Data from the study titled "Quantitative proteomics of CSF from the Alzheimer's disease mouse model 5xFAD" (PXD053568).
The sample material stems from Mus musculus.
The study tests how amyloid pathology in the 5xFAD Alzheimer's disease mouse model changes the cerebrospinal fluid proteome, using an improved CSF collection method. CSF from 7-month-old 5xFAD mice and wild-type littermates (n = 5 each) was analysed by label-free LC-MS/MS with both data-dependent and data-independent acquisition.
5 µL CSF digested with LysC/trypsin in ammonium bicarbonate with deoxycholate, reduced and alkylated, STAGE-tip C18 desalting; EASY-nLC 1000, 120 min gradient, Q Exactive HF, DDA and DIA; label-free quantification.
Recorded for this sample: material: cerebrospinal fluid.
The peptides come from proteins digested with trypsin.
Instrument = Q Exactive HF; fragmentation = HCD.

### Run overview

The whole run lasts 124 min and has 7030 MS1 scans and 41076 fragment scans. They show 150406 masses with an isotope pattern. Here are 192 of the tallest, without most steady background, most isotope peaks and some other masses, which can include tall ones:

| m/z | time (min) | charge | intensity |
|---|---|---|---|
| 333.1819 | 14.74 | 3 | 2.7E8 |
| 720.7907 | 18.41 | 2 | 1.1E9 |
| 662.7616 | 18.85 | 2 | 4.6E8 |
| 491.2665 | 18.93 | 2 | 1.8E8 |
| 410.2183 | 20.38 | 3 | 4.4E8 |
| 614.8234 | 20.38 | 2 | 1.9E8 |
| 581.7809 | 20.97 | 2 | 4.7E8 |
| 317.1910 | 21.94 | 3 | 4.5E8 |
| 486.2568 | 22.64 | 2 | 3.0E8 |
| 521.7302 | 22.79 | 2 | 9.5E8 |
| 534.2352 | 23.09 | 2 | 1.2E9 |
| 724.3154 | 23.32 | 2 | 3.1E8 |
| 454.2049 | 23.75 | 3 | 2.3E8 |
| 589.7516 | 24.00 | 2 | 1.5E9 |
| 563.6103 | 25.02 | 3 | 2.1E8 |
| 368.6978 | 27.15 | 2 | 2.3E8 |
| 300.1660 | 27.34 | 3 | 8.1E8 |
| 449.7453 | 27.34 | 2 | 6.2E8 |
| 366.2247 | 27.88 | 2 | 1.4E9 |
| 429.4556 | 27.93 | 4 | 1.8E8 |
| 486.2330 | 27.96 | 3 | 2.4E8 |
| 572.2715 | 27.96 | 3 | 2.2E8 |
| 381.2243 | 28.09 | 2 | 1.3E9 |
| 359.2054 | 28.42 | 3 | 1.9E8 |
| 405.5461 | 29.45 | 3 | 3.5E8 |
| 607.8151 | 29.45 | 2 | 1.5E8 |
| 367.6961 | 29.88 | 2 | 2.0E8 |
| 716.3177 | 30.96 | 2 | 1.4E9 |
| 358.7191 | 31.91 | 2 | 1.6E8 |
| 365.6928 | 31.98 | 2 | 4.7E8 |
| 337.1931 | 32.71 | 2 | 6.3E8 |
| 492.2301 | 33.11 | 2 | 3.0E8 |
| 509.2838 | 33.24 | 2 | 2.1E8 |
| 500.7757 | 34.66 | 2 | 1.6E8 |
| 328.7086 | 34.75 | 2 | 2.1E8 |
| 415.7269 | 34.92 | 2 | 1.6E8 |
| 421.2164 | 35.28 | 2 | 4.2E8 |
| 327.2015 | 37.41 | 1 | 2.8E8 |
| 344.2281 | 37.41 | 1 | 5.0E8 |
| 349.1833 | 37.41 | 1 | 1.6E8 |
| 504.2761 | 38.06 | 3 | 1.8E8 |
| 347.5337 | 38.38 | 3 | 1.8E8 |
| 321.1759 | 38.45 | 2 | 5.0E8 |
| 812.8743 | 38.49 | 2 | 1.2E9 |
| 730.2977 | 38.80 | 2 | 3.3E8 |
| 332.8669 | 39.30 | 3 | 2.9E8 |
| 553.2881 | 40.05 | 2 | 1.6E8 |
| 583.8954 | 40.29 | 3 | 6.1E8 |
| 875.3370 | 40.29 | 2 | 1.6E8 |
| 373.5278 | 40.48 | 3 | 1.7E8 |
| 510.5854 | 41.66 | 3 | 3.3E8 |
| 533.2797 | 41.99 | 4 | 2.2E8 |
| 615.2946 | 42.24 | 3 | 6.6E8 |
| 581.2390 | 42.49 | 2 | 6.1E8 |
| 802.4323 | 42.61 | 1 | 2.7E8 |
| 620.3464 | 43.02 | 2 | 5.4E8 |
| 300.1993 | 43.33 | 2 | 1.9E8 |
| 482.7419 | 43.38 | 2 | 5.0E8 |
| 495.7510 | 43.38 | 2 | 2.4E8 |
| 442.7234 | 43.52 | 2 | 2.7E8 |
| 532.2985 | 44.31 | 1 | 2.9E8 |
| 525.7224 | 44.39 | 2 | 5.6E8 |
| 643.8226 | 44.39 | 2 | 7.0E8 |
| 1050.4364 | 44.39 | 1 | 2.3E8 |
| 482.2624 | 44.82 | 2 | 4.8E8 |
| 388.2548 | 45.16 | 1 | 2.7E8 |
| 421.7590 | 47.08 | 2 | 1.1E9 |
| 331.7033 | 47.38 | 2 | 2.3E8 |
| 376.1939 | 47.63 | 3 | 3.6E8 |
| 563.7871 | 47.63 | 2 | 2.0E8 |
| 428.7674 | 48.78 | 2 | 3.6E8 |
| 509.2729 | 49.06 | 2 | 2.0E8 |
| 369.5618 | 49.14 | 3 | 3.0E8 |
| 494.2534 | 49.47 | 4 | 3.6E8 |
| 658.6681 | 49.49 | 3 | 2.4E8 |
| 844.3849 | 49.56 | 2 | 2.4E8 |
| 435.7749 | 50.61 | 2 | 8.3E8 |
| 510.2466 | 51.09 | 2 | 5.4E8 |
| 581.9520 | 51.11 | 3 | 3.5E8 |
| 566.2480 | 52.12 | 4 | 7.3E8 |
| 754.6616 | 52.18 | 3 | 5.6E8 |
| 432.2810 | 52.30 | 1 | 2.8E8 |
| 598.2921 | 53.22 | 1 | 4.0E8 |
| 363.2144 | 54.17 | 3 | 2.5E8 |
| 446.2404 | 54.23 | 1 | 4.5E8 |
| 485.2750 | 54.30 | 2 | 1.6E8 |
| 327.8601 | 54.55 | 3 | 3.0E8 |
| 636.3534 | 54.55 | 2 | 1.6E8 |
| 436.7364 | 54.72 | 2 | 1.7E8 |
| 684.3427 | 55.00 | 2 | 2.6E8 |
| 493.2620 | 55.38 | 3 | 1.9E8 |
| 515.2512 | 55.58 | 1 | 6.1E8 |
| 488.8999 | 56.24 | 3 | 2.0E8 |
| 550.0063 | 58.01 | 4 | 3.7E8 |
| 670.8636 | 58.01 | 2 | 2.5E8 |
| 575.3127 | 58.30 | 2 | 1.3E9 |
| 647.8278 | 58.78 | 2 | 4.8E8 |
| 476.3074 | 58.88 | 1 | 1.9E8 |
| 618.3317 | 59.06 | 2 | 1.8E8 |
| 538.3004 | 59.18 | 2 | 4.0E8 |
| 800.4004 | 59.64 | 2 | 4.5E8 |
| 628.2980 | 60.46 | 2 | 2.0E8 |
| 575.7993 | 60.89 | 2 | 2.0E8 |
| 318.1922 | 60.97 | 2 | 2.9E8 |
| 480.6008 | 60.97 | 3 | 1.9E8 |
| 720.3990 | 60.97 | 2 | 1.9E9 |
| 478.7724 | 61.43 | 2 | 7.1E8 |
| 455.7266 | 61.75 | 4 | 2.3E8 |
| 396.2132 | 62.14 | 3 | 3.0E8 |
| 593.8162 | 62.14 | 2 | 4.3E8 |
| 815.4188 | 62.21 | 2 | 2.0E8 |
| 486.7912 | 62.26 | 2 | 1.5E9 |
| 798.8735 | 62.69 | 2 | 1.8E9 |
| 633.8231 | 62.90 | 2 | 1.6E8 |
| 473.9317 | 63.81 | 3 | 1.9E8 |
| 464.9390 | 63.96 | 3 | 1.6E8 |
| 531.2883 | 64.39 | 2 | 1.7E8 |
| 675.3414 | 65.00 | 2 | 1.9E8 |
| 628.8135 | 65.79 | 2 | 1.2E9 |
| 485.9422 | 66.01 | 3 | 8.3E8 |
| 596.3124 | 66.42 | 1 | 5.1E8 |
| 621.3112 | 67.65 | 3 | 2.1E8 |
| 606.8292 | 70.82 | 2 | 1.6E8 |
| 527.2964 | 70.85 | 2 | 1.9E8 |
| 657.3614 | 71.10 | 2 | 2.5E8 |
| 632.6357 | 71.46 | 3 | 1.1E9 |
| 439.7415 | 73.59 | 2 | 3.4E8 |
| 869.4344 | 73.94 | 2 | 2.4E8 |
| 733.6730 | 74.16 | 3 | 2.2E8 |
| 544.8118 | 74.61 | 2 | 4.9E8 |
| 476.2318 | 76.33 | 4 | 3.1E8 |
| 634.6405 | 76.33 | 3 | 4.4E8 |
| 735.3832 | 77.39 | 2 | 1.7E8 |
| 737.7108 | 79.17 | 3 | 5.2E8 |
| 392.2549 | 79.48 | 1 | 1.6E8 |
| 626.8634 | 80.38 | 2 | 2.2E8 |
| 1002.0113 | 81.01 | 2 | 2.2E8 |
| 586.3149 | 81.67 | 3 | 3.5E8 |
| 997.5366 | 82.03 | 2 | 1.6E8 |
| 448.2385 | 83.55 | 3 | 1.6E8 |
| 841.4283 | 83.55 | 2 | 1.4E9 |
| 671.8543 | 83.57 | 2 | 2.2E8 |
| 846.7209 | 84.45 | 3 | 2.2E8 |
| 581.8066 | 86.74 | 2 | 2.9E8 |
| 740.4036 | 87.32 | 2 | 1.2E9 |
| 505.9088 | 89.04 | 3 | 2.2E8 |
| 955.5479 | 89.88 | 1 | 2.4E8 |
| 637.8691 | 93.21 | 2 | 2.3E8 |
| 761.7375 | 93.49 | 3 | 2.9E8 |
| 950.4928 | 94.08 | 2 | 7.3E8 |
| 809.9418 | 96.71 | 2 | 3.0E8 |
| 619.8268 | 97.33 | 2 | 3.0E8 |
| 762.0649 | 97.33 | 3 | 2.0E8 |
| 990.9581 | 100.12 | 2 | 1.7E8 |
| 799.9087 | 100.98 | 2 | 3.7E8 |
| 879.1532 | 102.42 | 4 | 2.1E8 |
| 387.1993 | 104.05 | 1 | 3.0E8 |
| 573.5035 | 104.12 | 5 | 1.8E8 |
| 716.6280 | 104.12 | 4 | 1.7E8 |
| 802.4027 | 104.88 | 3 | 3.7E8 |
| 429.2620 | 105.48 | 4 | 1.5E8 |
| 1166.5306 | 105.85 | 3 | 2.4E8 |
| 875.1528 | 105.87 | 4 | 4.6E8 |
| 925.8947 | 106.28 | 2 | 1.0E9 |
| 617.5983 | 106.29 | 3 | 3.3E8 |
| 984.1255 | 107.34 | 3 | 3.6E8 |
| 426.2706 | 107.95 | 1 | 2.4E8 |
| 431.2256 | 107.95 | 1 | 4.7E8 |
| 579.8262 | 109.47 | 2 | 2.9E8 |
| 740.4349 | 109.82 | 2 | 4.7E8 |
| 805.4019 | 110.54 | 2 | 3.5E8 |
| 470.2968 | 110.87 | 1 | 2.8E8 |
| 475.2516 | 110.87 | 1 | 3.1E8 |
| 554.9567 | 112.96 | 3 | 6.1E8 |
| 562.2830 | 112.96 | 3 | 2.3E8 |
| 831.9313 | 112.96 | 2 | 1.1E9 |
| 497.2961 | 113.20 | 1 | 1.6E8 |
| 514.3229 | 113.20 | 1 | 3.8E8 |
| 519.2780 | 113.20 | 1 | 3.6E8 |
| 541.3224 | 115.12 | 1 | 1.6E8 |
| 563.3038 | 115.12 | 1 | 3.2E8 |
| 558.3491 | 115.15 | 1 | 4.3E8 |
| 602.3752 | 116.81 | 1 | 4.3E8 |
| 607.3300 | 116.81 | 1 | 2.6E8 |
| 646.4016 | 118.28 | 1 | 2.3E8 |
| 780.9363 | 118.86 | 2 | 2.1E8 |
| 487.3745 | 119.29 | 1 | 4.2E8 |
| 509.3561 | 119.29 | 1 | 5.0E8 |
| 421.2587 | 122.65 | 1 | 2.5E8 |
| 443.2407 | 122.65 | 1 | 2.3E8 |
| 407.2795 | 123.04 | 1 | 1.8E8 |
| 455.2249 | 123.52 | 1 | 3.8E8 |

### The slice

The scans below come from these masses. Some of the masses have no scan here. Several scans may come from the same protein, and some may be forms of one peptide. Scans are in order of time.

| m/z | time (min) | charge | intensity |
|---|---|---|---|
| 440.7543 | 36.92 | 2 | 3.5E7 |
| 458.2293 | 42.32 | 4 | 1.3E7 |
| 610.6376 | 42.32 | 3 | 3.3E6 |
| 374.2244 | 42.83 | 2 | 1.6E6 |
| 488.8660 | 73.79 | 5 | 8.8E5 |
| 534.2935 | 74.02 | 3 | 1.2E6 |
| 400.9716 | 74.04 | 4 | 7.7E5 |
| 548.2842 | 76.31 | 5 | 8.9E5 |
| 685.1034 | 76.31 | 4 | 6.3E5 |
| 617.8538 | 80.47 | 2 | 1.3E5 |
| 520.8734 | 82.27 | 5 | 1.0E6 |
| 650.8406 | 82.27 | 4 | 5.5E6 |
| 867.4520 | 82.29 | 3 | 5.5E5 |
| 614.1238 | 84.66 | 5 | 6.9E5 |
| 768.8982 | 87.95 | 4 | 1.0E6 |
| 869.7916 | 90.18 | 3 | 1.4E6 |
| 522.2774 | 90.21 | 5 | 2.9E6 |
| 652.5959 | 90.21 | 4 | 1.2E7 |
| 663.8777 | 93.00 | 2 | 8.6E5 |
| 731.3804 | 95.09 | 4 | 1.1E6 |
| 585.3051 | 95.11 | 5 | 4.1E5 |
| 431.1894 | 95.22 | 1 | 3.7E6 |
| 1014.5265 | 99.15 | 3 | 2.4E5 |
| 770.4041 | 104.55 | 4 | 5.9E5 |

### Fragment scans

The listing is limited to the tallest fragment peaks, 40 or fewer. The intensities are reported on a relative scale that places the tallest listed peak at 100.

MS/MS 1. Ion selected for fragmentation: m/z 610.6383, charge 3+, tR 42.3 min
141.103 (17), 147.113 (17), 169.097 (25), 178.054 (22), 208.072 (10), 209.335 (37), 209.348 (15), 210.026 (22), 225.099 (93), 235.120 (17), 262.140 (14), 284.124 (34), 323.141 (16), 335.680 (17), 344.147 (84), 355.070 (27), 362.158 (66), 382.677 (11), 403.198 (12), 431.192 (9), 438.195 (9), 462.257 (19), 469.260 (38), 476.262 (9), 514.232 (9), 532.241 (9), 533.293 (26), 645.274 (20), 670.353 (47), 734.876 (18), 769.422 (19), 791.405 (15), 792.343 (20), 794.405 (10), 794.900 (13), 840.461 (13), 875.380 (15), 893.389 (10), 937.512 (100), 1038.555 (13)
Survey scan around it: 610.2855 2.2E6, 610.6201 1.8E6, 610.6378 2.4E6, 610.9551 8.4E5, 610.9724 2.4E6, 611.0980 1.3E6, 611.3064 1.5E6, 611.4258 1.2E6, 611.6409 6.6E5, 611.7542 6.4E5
Shortlist:
1) SHHPADFTPAVHASLDK - almost certain, 99%
Assigned peaks: internal PA-CO at 141.103 | y1 at 147.113 | internal PA at 169.097 | b2 at 225.099 | internal HP at 235.120 | y2 at 262.140 | internal PAD at 284.124 | b6++ at 323.141 | y6++ at 335.680 | b3-H2O at 344.147 | b3 at 362.158 | internal PADF at 431.192 | b8-H2O++ at 438.195 | y4 at 462.257 | y9++ at 469.260 | internal PAVHA at 476.262 | internal PADFT at 532.241 | y5 at 533.293 | b6 at 645.274 | y6 at 670.353 | y14++ at 734.876 | y7 at 769.422 | b7 at 792.343 | y15-H2O++ at 794.405 | y15-NH3++ at 794.900 | y8 at 840.461 | b8-H2O at 875.380 | b8 at 893.389 | y9 at 937.512 | y10 at 1038.555

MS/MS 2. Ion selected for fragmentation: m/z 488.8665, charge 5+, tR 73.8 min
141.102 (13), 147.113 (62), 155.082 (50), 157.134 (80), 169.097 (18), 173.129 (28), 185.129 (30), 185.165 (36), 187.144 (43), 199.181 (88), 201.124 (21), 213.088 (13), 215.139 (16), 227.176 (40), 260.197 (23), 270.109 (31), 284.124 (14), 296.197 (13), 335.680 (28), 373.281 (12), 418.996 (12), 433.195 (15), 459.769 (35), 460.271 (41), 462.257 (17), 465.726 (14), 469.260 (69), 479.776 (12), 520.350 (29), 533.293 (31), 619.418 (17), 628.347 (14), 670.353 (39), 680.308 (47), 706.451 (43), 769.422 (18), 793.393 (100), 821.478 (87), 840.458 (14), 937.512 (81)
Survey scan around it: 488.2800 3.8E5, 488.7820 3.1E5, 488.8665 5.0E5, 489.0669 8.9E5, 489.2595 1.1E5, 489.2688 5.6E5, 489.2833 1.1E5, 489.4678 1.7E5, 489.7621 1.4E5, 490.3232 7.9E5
Against scan 1, the neutral mass is about 610.40 Da heavier. Shared peaks include that scan's y4, y5, y6, y6++, y7, y8, y9 and y9++. Moved by the same mass, divided by the ion's charge: that scan's b6++ to 628.347 (b12++ here).
Shortlist:
1) LLVTLASHHPADFTPAVHASLDK - highly likely, 90%
Assigned peaks: y1 at 147.113 | a2 at 199.181 | b2 at 227.176 | internal PAD at 284.124 | y6++ at 335.680 | internal ASHH at 433.195 | y4 at 462.257 | y9++ at 469.260 | y5 at 533.293 | b12++ at 628.347 | y6 at 670.353 | y7 at 769.422 | y8 at 840.458 | y9 at 937.512

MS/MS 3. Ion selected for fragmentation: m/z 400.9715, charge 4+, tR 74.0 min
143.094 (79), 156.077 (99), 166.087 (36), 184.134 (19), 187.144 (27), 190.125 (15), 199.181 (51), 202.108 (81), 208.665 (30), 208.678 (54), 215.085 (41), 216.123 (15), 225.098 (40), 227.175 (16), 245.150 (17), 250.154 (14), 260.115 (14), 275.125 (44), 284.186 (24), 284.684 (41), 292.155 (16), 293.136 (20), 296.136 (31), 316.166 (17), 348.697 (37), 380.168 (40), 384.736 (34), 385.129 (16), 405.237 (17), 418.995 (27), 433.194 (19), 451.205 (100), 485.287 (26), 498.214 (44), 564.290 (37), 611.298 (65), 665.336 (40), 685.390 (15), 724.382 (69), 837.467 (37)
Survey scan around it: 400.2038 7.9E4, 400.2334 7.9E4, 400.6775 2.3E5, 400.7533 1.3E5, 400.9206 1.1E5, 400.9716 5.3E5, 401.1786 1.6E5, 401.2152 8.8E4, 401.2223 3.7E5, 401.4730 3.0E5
Shortlist:
1) LLSHC[+57.0215]LLVTLASHH - almost certain, 99%
Assigned peaks: y1 at 156.077 | a2 at 199.181 | internal SH at 225.098 | b2 at 227.175 | y2-H2O at 275.125 | y2 at 293.136 | internal ASH at 296.136 | y3 at 380.168 | internal SHC[+57.0215] at 385.129 | y4-H2O at 433.194 | y4 at 451.205 | internal LSHC[+57.0215] at 498.214 | y5 at 564.290 | b5 at 611.298 | y6 at 665.336 | b6 at 724.382 | b7 at 837.467

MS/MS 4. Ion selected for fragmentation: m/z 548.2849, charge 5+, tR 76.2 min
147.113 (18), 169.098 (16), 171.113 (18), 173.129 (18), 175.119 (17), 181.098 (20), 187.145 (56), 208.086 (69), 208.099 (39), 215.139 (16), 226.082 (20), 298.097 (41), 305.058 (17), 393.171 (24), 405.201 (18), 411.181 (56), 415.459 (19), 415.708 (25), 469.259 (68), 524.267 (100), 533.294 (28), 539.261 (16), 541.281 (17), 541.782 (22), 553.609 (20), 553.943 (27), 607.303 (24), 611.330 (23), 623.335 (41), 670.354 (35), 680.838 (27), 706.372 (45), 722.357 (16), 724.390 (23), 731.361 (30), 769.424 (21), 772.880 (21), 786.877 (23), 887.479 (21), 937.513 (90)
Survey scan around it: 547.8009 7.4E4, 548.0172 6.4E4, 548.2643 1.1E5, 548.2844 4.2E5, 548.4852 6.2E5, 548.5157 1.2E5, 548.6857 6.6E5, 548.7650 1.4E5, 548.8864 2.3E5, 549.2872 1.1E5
Relative to scan 2, the neutral mass is about 297.09 Da heavier. The peaks in common include scan 2's y1, y5, y6, y7, y9 and y9++. Shifted by that mass: scan 2's b2 to 524.267 (b4 here).
Shortlist:
1) HC[+57.0215]LLVTLASHHPADFTPAVHASLDK - highly likely, 90%
Assigned peaks: y1 at 147.113 | internal PA at 169.098 | internal AV at 171.113 | internal TL-CO at 187.145 | internal TL at 215.139 | b2 at 298.097 | b3-H2O at 393.171 | b3 at 411.181 | y9++ at 469.259 | b4 at 524.267 | y5 at 533.294 | b5 at 623.335 | y6 at 670.354 | b6-H2O at 706.372 | b6 at 724.390 | y7 at 769.424 | y9 at 937.513

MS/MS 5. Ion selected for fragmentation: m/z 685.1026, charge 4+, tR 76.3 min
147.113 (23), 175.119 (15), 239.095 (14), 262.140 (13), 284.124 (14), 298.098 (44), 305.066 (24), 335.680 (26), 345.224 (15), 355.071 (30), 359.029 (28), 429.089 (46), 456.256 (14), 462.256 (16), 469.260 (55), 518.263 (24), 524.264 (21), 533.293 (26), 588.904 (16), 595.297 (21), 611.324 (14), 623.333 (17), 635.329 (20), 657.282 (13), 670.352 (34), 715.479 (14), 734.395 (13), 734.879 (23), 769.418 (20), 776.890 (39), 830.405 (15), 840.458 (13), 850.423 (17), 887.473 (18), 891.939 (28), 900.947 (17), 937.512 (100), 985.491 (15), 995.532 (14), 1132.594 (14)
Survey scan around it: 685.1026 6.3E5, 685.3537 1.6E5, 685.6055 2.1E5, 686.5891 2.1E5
The same neutral mass as scan 4, in a different charge state and at about the same time. Recurring here: that scan's b4, b5, y1, y5, y6, y7, y9 and y9++.
Shortlist:
1) HC[+57.0215]LLVTLASHHPADFTPAVHASLDK - almost certain, 99%
Assigned peaks: y1 at 147.113 | y2 at 262.140 | internal PAD at 284.124 | b2 at 298.098 | y6++ at 335.680 | y4 at 462.256 | y9++ at 469.260 | b14+++ at 518.263 | b4 at 524.264 | y5 at 533.293 | b5 at 623.333 | b11++ at 635.329 | y6 at 670.352 | y14++ at 734.879 | y7 at 769.418 | b14++ at 776.890 | y8 at 840.458 | b15++ at 850.423 | b16-H2O++ at 891.939 | b16++ at 900.947 | y9 at 937.512 | b9 at 995.532 | b10 at 1132.594

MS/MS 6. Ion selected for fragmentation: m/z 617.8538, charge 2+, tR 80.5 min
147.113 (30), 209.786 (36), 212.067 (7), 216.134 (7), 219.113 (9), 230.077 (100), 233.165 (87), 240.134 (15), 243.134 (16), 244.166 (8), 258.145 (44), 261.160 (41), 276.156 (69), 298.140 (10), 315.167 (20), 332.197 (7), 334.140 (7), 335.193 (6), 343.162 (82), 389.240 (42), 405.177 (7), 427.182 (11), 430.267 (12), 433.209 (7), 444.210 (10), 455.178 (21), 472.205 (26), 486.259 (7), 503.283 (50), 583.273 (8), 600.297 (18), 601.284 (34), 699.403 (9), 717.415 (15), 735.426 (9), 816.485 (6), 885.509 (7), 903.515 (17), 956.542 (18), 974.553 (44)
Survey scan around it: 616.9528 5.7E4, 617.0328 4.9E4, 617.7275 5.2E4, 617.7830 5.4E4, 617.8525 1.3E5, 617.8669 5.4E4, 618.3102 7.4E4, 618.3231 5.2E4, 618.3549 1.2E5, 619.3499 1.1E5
Shortlist: unidentified

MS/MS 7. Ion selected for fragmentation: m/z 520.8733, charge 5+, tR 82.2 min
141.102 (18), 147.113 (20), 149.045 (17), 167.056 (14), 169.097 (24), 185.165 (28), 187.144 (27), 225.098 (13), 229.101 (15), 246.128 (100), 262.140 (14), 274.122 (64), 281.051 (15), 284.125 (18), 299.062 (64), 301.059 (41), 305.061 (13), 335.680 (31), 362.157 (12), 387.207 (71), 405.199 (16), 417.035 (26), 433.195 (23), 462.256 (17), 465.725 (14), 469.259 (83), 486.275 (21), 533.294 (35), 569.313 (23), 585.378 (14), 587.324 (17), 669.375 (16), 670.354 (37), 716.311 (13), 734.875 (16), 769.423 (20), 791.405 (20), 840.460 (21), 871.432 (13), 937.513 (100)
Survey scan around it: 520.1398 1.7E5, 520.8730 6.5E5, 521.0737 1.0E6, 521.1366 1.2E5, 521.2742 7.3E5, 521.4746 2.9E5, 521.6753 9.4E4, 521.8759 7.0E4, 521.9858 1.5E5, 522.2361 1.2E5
Against scan 5, this peptide measures about 137.05 Da lighter. The peaks in common include that scan's y5, y6, y6++, y7, y8, y9, y9++ and y14++. Moved by the same mass: scan 5's b4 to 387.207 (b3 here), b5 to 486.275 (b4 here).
Shortlist:
1) C[+57.0215]LLVTLASHHPADFTPAVHASLDK - almost certain, 99%
Assigned peaks: internal PA-CO at 141.102 | y1 at 147.113 | internal PA at 169.097 | internal SH at 225.098 | a2 at 246.128 | y2 at 262.140 | b2 at 274.122 | internal PAD at 284.125 | y6++ at 335.680 | internal SHH at 362.157 | b3 at 387.207 | internal ASHH at 433.195 | y4 at 462.256 | y9++ at 469.259 | b4 at 486.275 | y5 at 533.294 | b5-H2O at 569.313 | b5 at 587.324 | y6 at 670.354 | y14++ at 734.875 | y7 at 769.423 | y8 at 840.460 | y9 at 937.513

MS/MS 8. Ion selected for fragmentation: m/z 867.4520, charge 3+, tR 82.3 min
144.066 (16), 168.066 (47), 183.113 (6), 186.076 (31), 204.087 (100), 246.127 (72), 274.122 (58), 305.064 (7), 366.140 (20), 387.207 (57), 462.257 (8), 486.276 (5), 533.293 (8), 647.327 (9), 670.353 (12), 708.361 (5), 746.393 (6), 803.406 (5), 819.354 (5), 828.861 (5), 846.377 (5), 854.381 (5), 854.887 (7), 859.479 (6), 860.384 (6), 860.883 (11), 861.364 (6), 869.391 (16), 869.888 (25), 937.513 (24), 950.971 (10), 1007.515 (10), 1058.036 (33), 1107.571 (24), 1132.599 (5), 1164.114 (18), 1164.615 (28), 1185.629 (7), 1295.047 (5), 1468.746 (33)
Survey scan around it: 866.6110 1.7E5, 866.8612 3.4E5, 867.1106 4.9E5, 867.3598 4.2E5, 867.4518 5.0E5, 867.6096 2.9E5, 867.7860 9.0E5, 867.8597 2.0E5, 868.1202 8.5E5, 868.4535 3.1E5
Same neutral mass as scan 7, in a different charge state and at about the same time. The peaks in common include scan 7's b2, b3, b4, y4, y5, y6 and y9.
Shortlist:
1) C[+57.0215]LLVTLASHHPADFTPAVHASLDK - almost certain, 99%
Assigned peaks: a2 at 246.127 | b2 at 274.122 | b3 at 387.207 | y4 at 462.257 | b4 at 486.276 | y5 at 533.293 | y6 at 670.353 | b13++ at 708.361 | y15++ at 803.406 | y9 at 937.513 | y18++ at 950.971 | y19++ at 1007.515 | y20++ at 1058.036 | y21++ at 1107.571 | b10 at 1132.599 | y22++ at 1164.114 | y22++ 13C at 1164.615 | y11 at 1185.629 | y14 at 1468.746

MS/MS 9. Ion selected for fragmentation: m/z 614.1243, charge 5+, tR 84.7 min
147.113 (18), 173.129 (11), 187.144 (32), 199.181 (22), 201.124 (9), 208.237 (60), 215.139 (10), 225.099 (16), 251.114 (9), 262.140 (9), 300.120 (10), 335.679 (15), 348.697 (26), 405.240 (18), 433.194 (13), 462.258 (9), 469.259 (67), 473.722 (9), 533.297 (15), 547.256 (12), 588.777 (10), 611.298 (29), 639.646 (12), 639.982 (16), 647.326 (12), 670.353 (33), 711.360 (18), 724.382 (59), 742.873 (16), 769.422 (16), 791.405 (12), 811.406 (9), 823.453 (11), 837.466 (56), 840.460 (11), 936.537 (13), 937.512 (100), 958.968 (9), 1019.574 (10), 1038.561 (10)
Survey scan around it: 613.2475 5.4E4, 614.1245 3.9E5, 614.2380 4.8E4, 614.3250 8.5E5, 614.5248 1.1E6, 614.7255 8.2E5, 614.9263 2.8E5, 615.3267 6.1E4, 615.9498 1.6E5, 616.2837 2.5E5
Compared with scan 4, this peptide measures about 329.20 Da heavier. Shared peaks include that scan's y1, y5, y6, y7, y9 and y9++.
Shortlist:
1) LLSHC[+57.0215]LLVTLASHHP[+15.9949]ADFTPAVHASLDK - more likely than not, 65%
Assigned peaks: y1 at 147.113 | internal LS-CO at 173.129 | internal TL-CO at 187.144 | a2 at 199.181 | internal LS at 201.124 | internal TL at 215.139 | internal SH at 225.099 | internal HP[+15.9949] at 251.114 | y2 at 262.140 | internal P[+15.9949]AD at 300.120 | y6++ at 335.679 | internal ASHH at 433.194 | y4 at 462.258 | y9++ at 469.259 | y5 at 533.297 | b5 at 611.298 | y18+++ at 639.646 | y18+++ 13C at 639.982 | y6 at 670.353 | b6 at 724.382 | y14++ at 742.873 | y7 at 769.422 | y15++ at 811.406 | b7 at 837.466 | y8 at 840.460 | b8 at 936.537 | y9 at 937.512 | y18++ at 958.968 | b9-H2O at 1019.574 | y10 at 1038.561

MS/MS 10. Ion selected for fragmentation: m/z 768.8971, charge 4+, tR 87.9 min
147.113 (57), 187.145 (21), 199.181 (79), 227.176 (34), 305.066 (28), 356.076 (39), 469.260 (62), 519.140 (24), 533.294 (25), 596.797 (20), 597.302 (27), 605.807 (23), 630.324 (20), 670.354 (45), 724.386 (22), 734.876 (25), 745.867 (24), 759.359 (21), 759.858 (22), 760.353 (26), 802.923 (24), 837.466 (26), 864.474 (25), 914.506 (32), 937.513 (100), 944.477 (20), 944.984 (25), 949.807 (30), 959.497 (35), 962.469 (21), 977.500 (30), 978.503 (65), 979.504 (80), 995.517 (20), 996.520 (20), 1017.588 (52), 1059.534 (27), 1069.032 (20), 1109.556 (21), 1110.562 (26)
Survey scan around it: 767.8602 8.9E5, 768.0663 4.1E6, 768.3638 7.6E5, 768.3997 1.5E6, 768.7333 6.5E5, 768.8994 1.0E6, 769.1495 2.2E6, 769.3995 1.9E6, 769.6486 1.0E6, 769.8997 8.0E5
Shortlist:
1) LLSHC[+57.0215]LLVTLASHHPADFTPAVHASLDK, carrying a sodium ion in place of a proton (+21.982 Da) at an undetermined site - about even, 40%
Assigned peaks: y1 at 147.113 | a2 at 199.181 | b2 at 227.176 | y9++ at 469.260 | y5 at 533.294 | y6 at 670.354 | b6 at 724.386 | y14++ at 745.867 | b7 at 837.466 | y9 at 937.513 | b17++ at 944.477 | b17++ 13C at 944.984 | b19-H2O++ at 1059.534 | y20++ at 1069.032 | y21-H2O++ at 1109.556

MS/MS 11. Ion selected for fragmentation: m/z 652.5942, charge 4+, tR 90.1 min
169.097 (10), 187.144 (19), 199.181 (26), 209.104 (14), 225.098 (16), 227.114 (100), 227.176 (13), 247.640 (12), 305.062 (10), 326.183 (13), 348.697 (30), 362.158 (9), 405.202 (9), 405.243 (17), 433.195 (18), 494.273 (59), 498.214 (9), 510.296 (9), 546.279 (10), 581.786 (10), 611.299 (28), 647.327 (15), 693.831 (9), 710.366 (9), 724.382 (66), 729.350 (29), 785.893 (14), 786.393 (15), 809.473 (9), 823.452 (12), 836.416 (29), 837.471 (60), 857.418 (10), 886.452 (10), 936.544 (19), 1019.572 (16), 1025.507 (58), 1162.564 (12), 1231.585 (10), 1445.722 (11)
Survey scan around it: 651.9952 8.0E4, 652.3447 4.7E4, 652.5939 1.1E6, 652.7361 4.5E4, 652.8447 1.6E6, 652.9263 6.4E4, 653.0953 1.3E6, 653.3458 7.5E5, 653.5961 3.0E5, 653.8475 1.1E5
Relative to scan 3, this peptide measures about 1006.49 Da heavier. Shared peaks include that scan's b2, b5, b6 and b7. Shifted by that mass: scan 3's y1 to 1162.564 (y11 here).
Shortlist:
1) LLSHC[+57.0215]LLVTLASHHPADFTPAVHA - almost certain, 99%
Assigned peaks: internal PA at 169.097 | a2 at 199.181 | y2-H2O at 209.104 | internal SH at 225.098 | y2 at 227.114 | b2 at 227.176 | y5++ at 247.640 | y3 at 326.183 | internal SHH at 362.158 | internal ASHH at 433.195 | y5 at 494.273 | internal LSHC[+57.0215] at 498.214 | y11++ at 581.786 | b5 at 611.299 | y13++ at 693.831 | b6 at 724.382 | y14++ at 729.350 | y15++ at 785.893 | y15++ 13C at 786.393 | a7 at 809.473 | y16++ at 836.416 | b7 at 837.471 | y8 at 857.418 | b9-H2O at 1019.572 | y10 at 1025.507 | y11 at 1162.564

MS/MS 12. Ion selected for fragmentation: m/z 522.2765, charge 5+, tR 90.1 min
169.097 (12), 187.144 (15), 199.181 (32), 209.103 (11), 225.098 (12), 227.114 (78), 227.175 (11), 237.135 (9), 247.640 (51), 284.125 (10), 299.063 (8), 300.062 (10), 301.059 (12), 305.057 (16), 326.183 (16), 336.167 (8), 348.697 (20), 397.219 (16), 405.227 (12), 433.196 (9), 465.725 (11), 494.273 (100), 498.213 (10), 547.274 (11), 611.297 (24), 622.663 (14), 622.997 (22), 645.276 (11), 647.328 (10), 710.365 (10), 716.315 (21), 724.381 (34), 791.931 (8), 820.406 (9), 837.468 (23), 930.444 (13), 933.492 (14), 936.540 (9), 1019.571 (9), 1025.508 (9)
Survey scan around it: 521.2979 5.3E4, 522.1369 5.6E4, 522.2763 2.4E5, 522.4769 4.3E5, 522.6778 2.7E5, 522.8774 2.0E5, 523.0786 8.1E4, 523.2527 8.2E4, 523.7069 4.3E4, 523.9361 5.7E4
The same neutral mass as scan 11, in a different charge state and at about the same time. The peaks in common include scan 11's b5, b6, b7, y2, y3, y5, y5++ and y10.
Shortlist:
1) LLSHC[+57.0215]LLVTLASHHPADFTPAVHA - highly likely, 90%
Assigned peaks: internal PA at 169.097 | a2 at 199.181 | y2-H2O at 209.103 | internal SH at 225.098 | y2 at 227.114 | b2 at 227.175 | internal VH at 237.135 | y5++ at 247.640 | internal PAD at 284.125 | y3 at 326.183 | y4 at 397.219 | internal PAVH at 405.227 | internal ASHH at 433.196 | y5 at 494.273 | internal LSHC[+57.0215] at 498.213 | b5 at 611.297 | b17+++ at 622.663 | b17+++ 13C at 622.997 | b6 at 724.381 | b14++ at 791.931 | b7 at 837.468 | b17++ at 933.492 | b8 at 936.540 | b9-H2O at 1019.571 | y10 at 1025.508

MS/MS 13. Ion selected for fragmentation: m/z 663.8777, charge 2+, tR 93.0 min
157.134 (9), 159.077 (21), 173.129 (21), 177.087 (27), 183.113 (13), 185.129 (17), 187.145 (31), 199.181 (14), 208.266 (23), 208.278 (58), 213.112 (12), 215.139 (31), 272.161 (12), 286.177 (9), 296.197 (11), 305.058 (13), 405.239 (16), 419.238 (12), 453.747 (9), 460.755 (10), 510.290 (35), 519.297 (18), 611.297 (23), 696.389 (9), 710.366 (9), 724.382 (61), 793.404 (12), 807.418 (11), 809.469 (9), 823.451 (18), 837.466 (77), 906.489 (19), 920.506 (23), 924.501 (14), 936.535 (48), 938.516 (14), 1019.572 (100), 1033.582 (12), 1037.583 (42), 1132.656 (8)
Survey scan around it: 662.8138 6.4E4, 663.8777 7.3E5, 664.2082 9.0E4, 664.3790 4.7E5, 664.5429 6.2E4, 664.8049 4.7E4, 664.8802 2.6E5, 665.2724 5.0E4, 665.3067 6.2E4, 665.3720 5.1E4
Compared with scan 3, the neutral mass is about 274.12 Da lighter. Recurring here: that scan's b5, b6 and b7. Shifted by that mass: that scan's y4 to 177.087 (y2 here).
Shortlist:
1) LLSHC[+57.0215]LLVTLAS - almost certain, 99%
Assigned peaks: internal LA-CO at 157.134 | y2-H2O at 159.077 | y2 at 177.087 | internal LA at 185.129 | internal TL-CO at 187.145 | a2 at 199.181 | internal TL at 215.139 | y3-H2O at 272.161 | internal TLA at 286.177 | b3-H2O at 296.197 | b7++ at 419.238 | b9-H2O++ at 510.290 | b9++ at 519.297 | b5 at 611.297 | a6 at 696.389 | b6 at 724.382 | a7 at 809.469 | b7 at 837.466 | b8 at 936.535 | b9-H2O at 1019.572 | b9 at 1037.583 | b10-H2O at 1132.656

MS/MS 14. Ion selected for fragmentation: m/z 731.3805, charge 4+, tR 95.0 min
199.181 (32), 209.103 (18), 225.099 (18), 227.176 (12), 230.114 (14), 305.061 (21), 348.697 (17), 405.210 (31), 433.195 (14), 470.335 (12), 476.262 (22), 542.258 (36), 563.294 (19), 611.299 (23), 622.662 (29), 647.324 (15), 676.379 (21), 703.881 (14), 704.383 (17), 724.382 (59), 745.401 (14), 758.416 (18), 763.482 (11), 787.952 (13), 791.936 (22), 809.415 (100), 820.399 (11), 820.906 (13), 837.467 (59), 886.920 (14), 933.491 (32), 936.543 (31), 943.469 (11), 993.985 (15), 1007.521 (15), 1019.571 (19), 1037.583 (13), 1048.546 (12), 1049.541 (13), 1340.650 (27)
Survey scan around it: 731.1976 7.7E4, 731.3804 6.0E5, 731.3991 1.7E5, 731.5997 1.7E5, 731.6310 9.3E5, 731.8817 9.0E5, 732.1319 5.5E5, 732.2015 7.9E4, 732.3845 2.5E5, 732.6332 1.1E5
Against scan 11, this peptide measures about 315.15 Da heavier. Recurring here: scan 11's b2, b5, b6 and b7. Moved by the same mass, divided by the ion's charge: scan 11's y2 to 542.258 (y5 here), y5 to 809.415 (y8 here), y5++ to 405.210 (y8++ here), y10 to 1340.650 (y13 here), y14++ to 886.920 (y17++ here).
Shortlist:
1) LLSHC[+57.0215]LLVTLASHHPADFTPAVHASLD - highly likely, 90%
Assigned peaks: a2 at 199.181 | internal HA at 209.103 | internal SH at 225.099 | b2 at 227.176 | y8++ at 405.210 | internal ASHH at 433.195 | internal PAVHA at 476.262 | y5 at 542.258 | internal PAVHAS at 563.294 | b5 at 611.299 | b17+++ at 622.662 | b6 at 724.382 | b14++ at 791.936 | y8 at 809.415 | b7 at 837.467 | y17++ at 886.920 | b17++ at 933.491 | b8 at 936.543 | y18++ at 943.469 | y19++ at 993.985 | b9-H2O at 1019.571 | b9 at 1037.583 | b19-H2O++ at 1048.546 | y13 at 1340.650

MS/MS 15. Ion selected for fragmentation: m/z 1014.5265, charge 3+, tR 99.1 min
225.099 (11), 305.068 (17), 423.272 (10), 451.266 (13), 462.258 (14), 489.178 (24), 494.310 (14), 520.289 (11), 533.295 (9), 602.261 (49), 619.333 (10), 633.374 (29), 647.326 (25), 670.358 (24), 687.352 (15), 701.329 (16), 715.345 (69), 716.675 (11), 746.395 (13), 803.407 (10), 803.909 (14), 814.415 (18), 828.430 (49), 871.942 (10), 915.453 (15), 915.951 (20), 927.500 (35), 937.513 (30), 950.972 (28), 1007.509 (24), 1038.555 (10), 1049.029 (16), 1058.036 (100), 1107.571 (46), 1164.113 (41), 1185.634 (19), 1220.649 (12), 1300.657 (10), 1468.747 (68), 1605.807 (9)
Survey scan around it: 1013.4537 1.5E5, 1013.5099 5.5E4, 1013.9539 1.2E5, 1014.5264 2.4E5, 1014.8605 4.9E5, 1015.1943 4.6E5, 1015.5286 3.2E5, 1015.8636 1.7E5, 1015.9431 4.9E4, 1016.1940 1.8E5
Relative to scan 4, the neutral mass is about 304.17 Da heavier. Recurring here: that scan's y5, y6 and y9. Moved by the same mass: that scan's b2 to 602.261 (b5 here), b3 to 715.345 (b6 here), b4 to 828.430 (b7 here), b5 to 927.500 (b8 here).
Shortlist:
1) LLSHC[+47.9847]LLVTLASHHPADFTPAVHASLDK - highly likely, 90%
Assigned peaks: internal SH at 225.099 | a4 at 423.272 | b4 at 451.266 | y4 at 462.258 | internal LSHC[+47.9847] at 489.178 | y5 at 533.295 | b5 at 602.261 | y6 at 670.358 | a6 at 687.352 | b6 at 715.345 | y15++ at 803.407 | y15++ 13C at 803.909 | b7 at 828.430 | y16++ at 871.942 | y17++ at 915.453 | y17++ 13C at 915.951 | b8 at 927.500 | y9 at 937.513 | y18++ at 950.972 | y19++ at 1007.509 | y10 at 1038.555 | y20-H2O++ at 1049.029 | y20++ at 1058.036 | y21++ at 1107.571 | y22++ at 1164.113 | y11 at 1185.634 | y23++ at 1220.649 | y12 at 1300.657 | y14 at 1468.747 | y15 at 1605.807

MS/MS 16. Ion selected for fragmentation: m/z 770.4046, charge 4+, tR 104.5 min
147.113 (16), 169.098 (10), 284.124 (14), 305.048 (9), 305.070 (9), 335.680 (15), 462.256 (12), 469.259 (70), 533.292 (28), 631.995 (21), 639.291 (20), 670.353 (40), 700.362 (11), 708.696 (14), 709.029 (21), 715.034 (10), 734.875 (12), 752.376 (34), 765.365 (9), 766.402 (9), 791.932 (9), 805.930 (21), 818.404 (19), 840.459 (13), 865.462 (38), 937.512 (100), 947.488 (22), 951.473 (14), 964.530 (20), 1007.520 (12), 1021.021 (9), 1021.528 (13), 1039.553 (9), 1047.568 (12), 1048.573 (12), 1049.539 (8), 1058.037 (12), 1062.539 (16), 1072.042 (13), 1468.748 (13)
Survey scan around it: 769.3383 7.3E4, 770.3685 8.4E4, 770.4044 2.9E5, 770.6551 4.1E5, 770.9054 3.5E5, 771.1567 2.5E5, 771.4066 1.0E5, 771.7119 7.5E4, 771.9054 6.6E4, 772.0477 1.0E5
Against scan 15, this peptide measures about 37.03 Da heavier. The peaks in common include that scan's y4, y5, y6, y9, y14, y19++ and y20++. Moved by the same mass: that scan's b5 to 639.291, b6 to 752.376, b7 to 865.462, b8 to 964.530.
Shortlist:
1) [+27.9949]-LLSHC[+57.0215]LLVTLASHHPADFTPAVHASLDK - more likely than not, 70%
2) LLS[+27.9949]HC[+57.0215]LLVTLASHHPADFTPAVHASLDK - less likely, 15%
The doubt is over which residue is modified.
Assigned peaks for the first candidate: y1 at 147.113 | internal PA at 169.098 | internal PAD at 284.124 | y6++ at 335.680 | y4 at 462.256 | y9++ at 469.259 | y5 at 533.292 | b17+++ at 631.995 | b5 at 639.291 | y6 at 670.353 | y14++ at 734.875 | b6 at 752.376 | b14++ at 805.930 | y8 at 840.459 | b7 at 865.462 | y9 at 937.512 | b17++ at 947.488 | b8 at 964.530 | y19++ at 1007.520 | b18++ at 1021.021 | y10-NH3 at 1021.528 | b9-H2O at 1047.568 | b9-H2O 13C at 1048.573 | y20++ at 1058.037 | b19-H2O++ at 1062.539 | y14 at 1468.748

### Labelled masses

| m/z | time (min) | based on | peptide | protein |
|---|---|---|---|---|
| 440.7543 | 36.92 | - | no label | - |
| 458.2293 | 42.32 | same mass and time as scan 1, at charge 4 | SHHPADFTPAVHASLDK | Hba (or a close relative) |
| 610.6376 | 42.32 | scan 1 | SHHPADFTPAVHASLDK | Hba (or a close relative) |
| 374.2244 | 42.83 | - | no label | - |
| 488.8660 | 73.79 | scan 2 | LLVTLASHHPADFTPAVHASLDK | Hba (or a close relative) |
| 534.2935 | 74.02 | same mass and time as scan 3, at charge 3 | LLSHC[+57.0215]LLVTLASHH | Hba (or a close relative) |
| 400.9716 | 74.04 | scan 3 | LLSHC[+57.0215]LLVTLASHH | Hba (or a close relative) |
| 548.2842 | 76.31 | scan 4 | HC[+57.0215]LLVTLASHHPADFTPAVHASLDK | Hba (or a close relative) |
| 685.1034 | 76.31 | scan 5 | HC[+57.0215]LLVTLASHHPADFTPAVHASLDK | Hba (or a close relative) |
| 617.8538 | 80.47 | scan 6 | no label | - |
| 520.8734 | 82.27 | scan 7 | C[+57.0215]LLVTLASHHPADFTPAVHASLDK | Hba (or a close relative) |
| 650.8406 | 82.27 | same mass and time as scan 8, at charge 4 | C[+57.0215]LLVTLASHHPADFTPAVHASLDK | Hba (or a close relative) |
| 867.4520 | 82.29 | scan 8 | C[+57.0215]LLVTLASHHPADFTPAVHASLDK | Hba (or a close relative) |
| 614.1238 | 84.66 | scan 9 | LLSHC[+57.0215]LLVTLASHHP[+15.9949]ADFTPAVHASLDK (uncertain) | Hba (or a close relative), if the peptide is right |
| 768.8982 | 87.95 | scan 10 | LLSHC[+57.0215]LLVTLASHHPADFTPAVHASLDK with a sodium ion in place of a proton (+21.982 Da) (unlocalised) (only a guess) | Hba (or a close relative), if the peptide is right |
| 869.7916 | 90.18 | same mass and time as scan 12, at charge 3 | LLSHC[+57.0215]LLVTLASHHPADFTPAVHA | Hba (or a close relative) |
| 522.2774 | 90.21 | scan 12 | LLSHC[+57.0215]LLVTLASHHPADFTPAVHA | Hba (or a close relative) |
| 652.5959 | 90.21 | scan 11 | LLSHC[+57.0215]LLVTLASHHPADFTPAVHA | Hba (or a close relative) |
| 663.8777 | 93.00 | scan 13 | LLSHC[+57.0215]LLVTLAS | Hba (or a close relative) |
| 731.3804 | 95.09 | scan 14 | LLSHC[+57.0215]LLVTLASHHPADFTPAVHASLD | Hba (or a close relative) |
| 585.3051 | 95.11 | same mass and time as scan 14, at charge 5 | LLSHC[+57.0215]LLVTLASHHPADFTPAVHASLD | Hba (or a close relative) |
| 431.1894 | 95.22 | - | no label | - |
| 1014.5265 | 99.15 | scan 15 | LLSHC[+47.9847]LLVTLASHHPADFTPAVHASLDK | Hba (or a close relative) |
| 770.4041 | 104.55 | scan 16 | [+27.9949]-LLSHC[+57.0215]LLVTLASHHPADFTPAVHASLDK (site uncertain) | Hba (or a close relative) |

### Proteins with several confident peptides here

- Scans 1, 2, 3, 4, 5, 7, 8, 11, 12, 13, 14, 15 and 16: 9 peptides of Hemoglobin subunit alpha (Hba, P01942). These scans cover residues 101-128 of its 142 residues. Scans 9 and 10 may belong here too.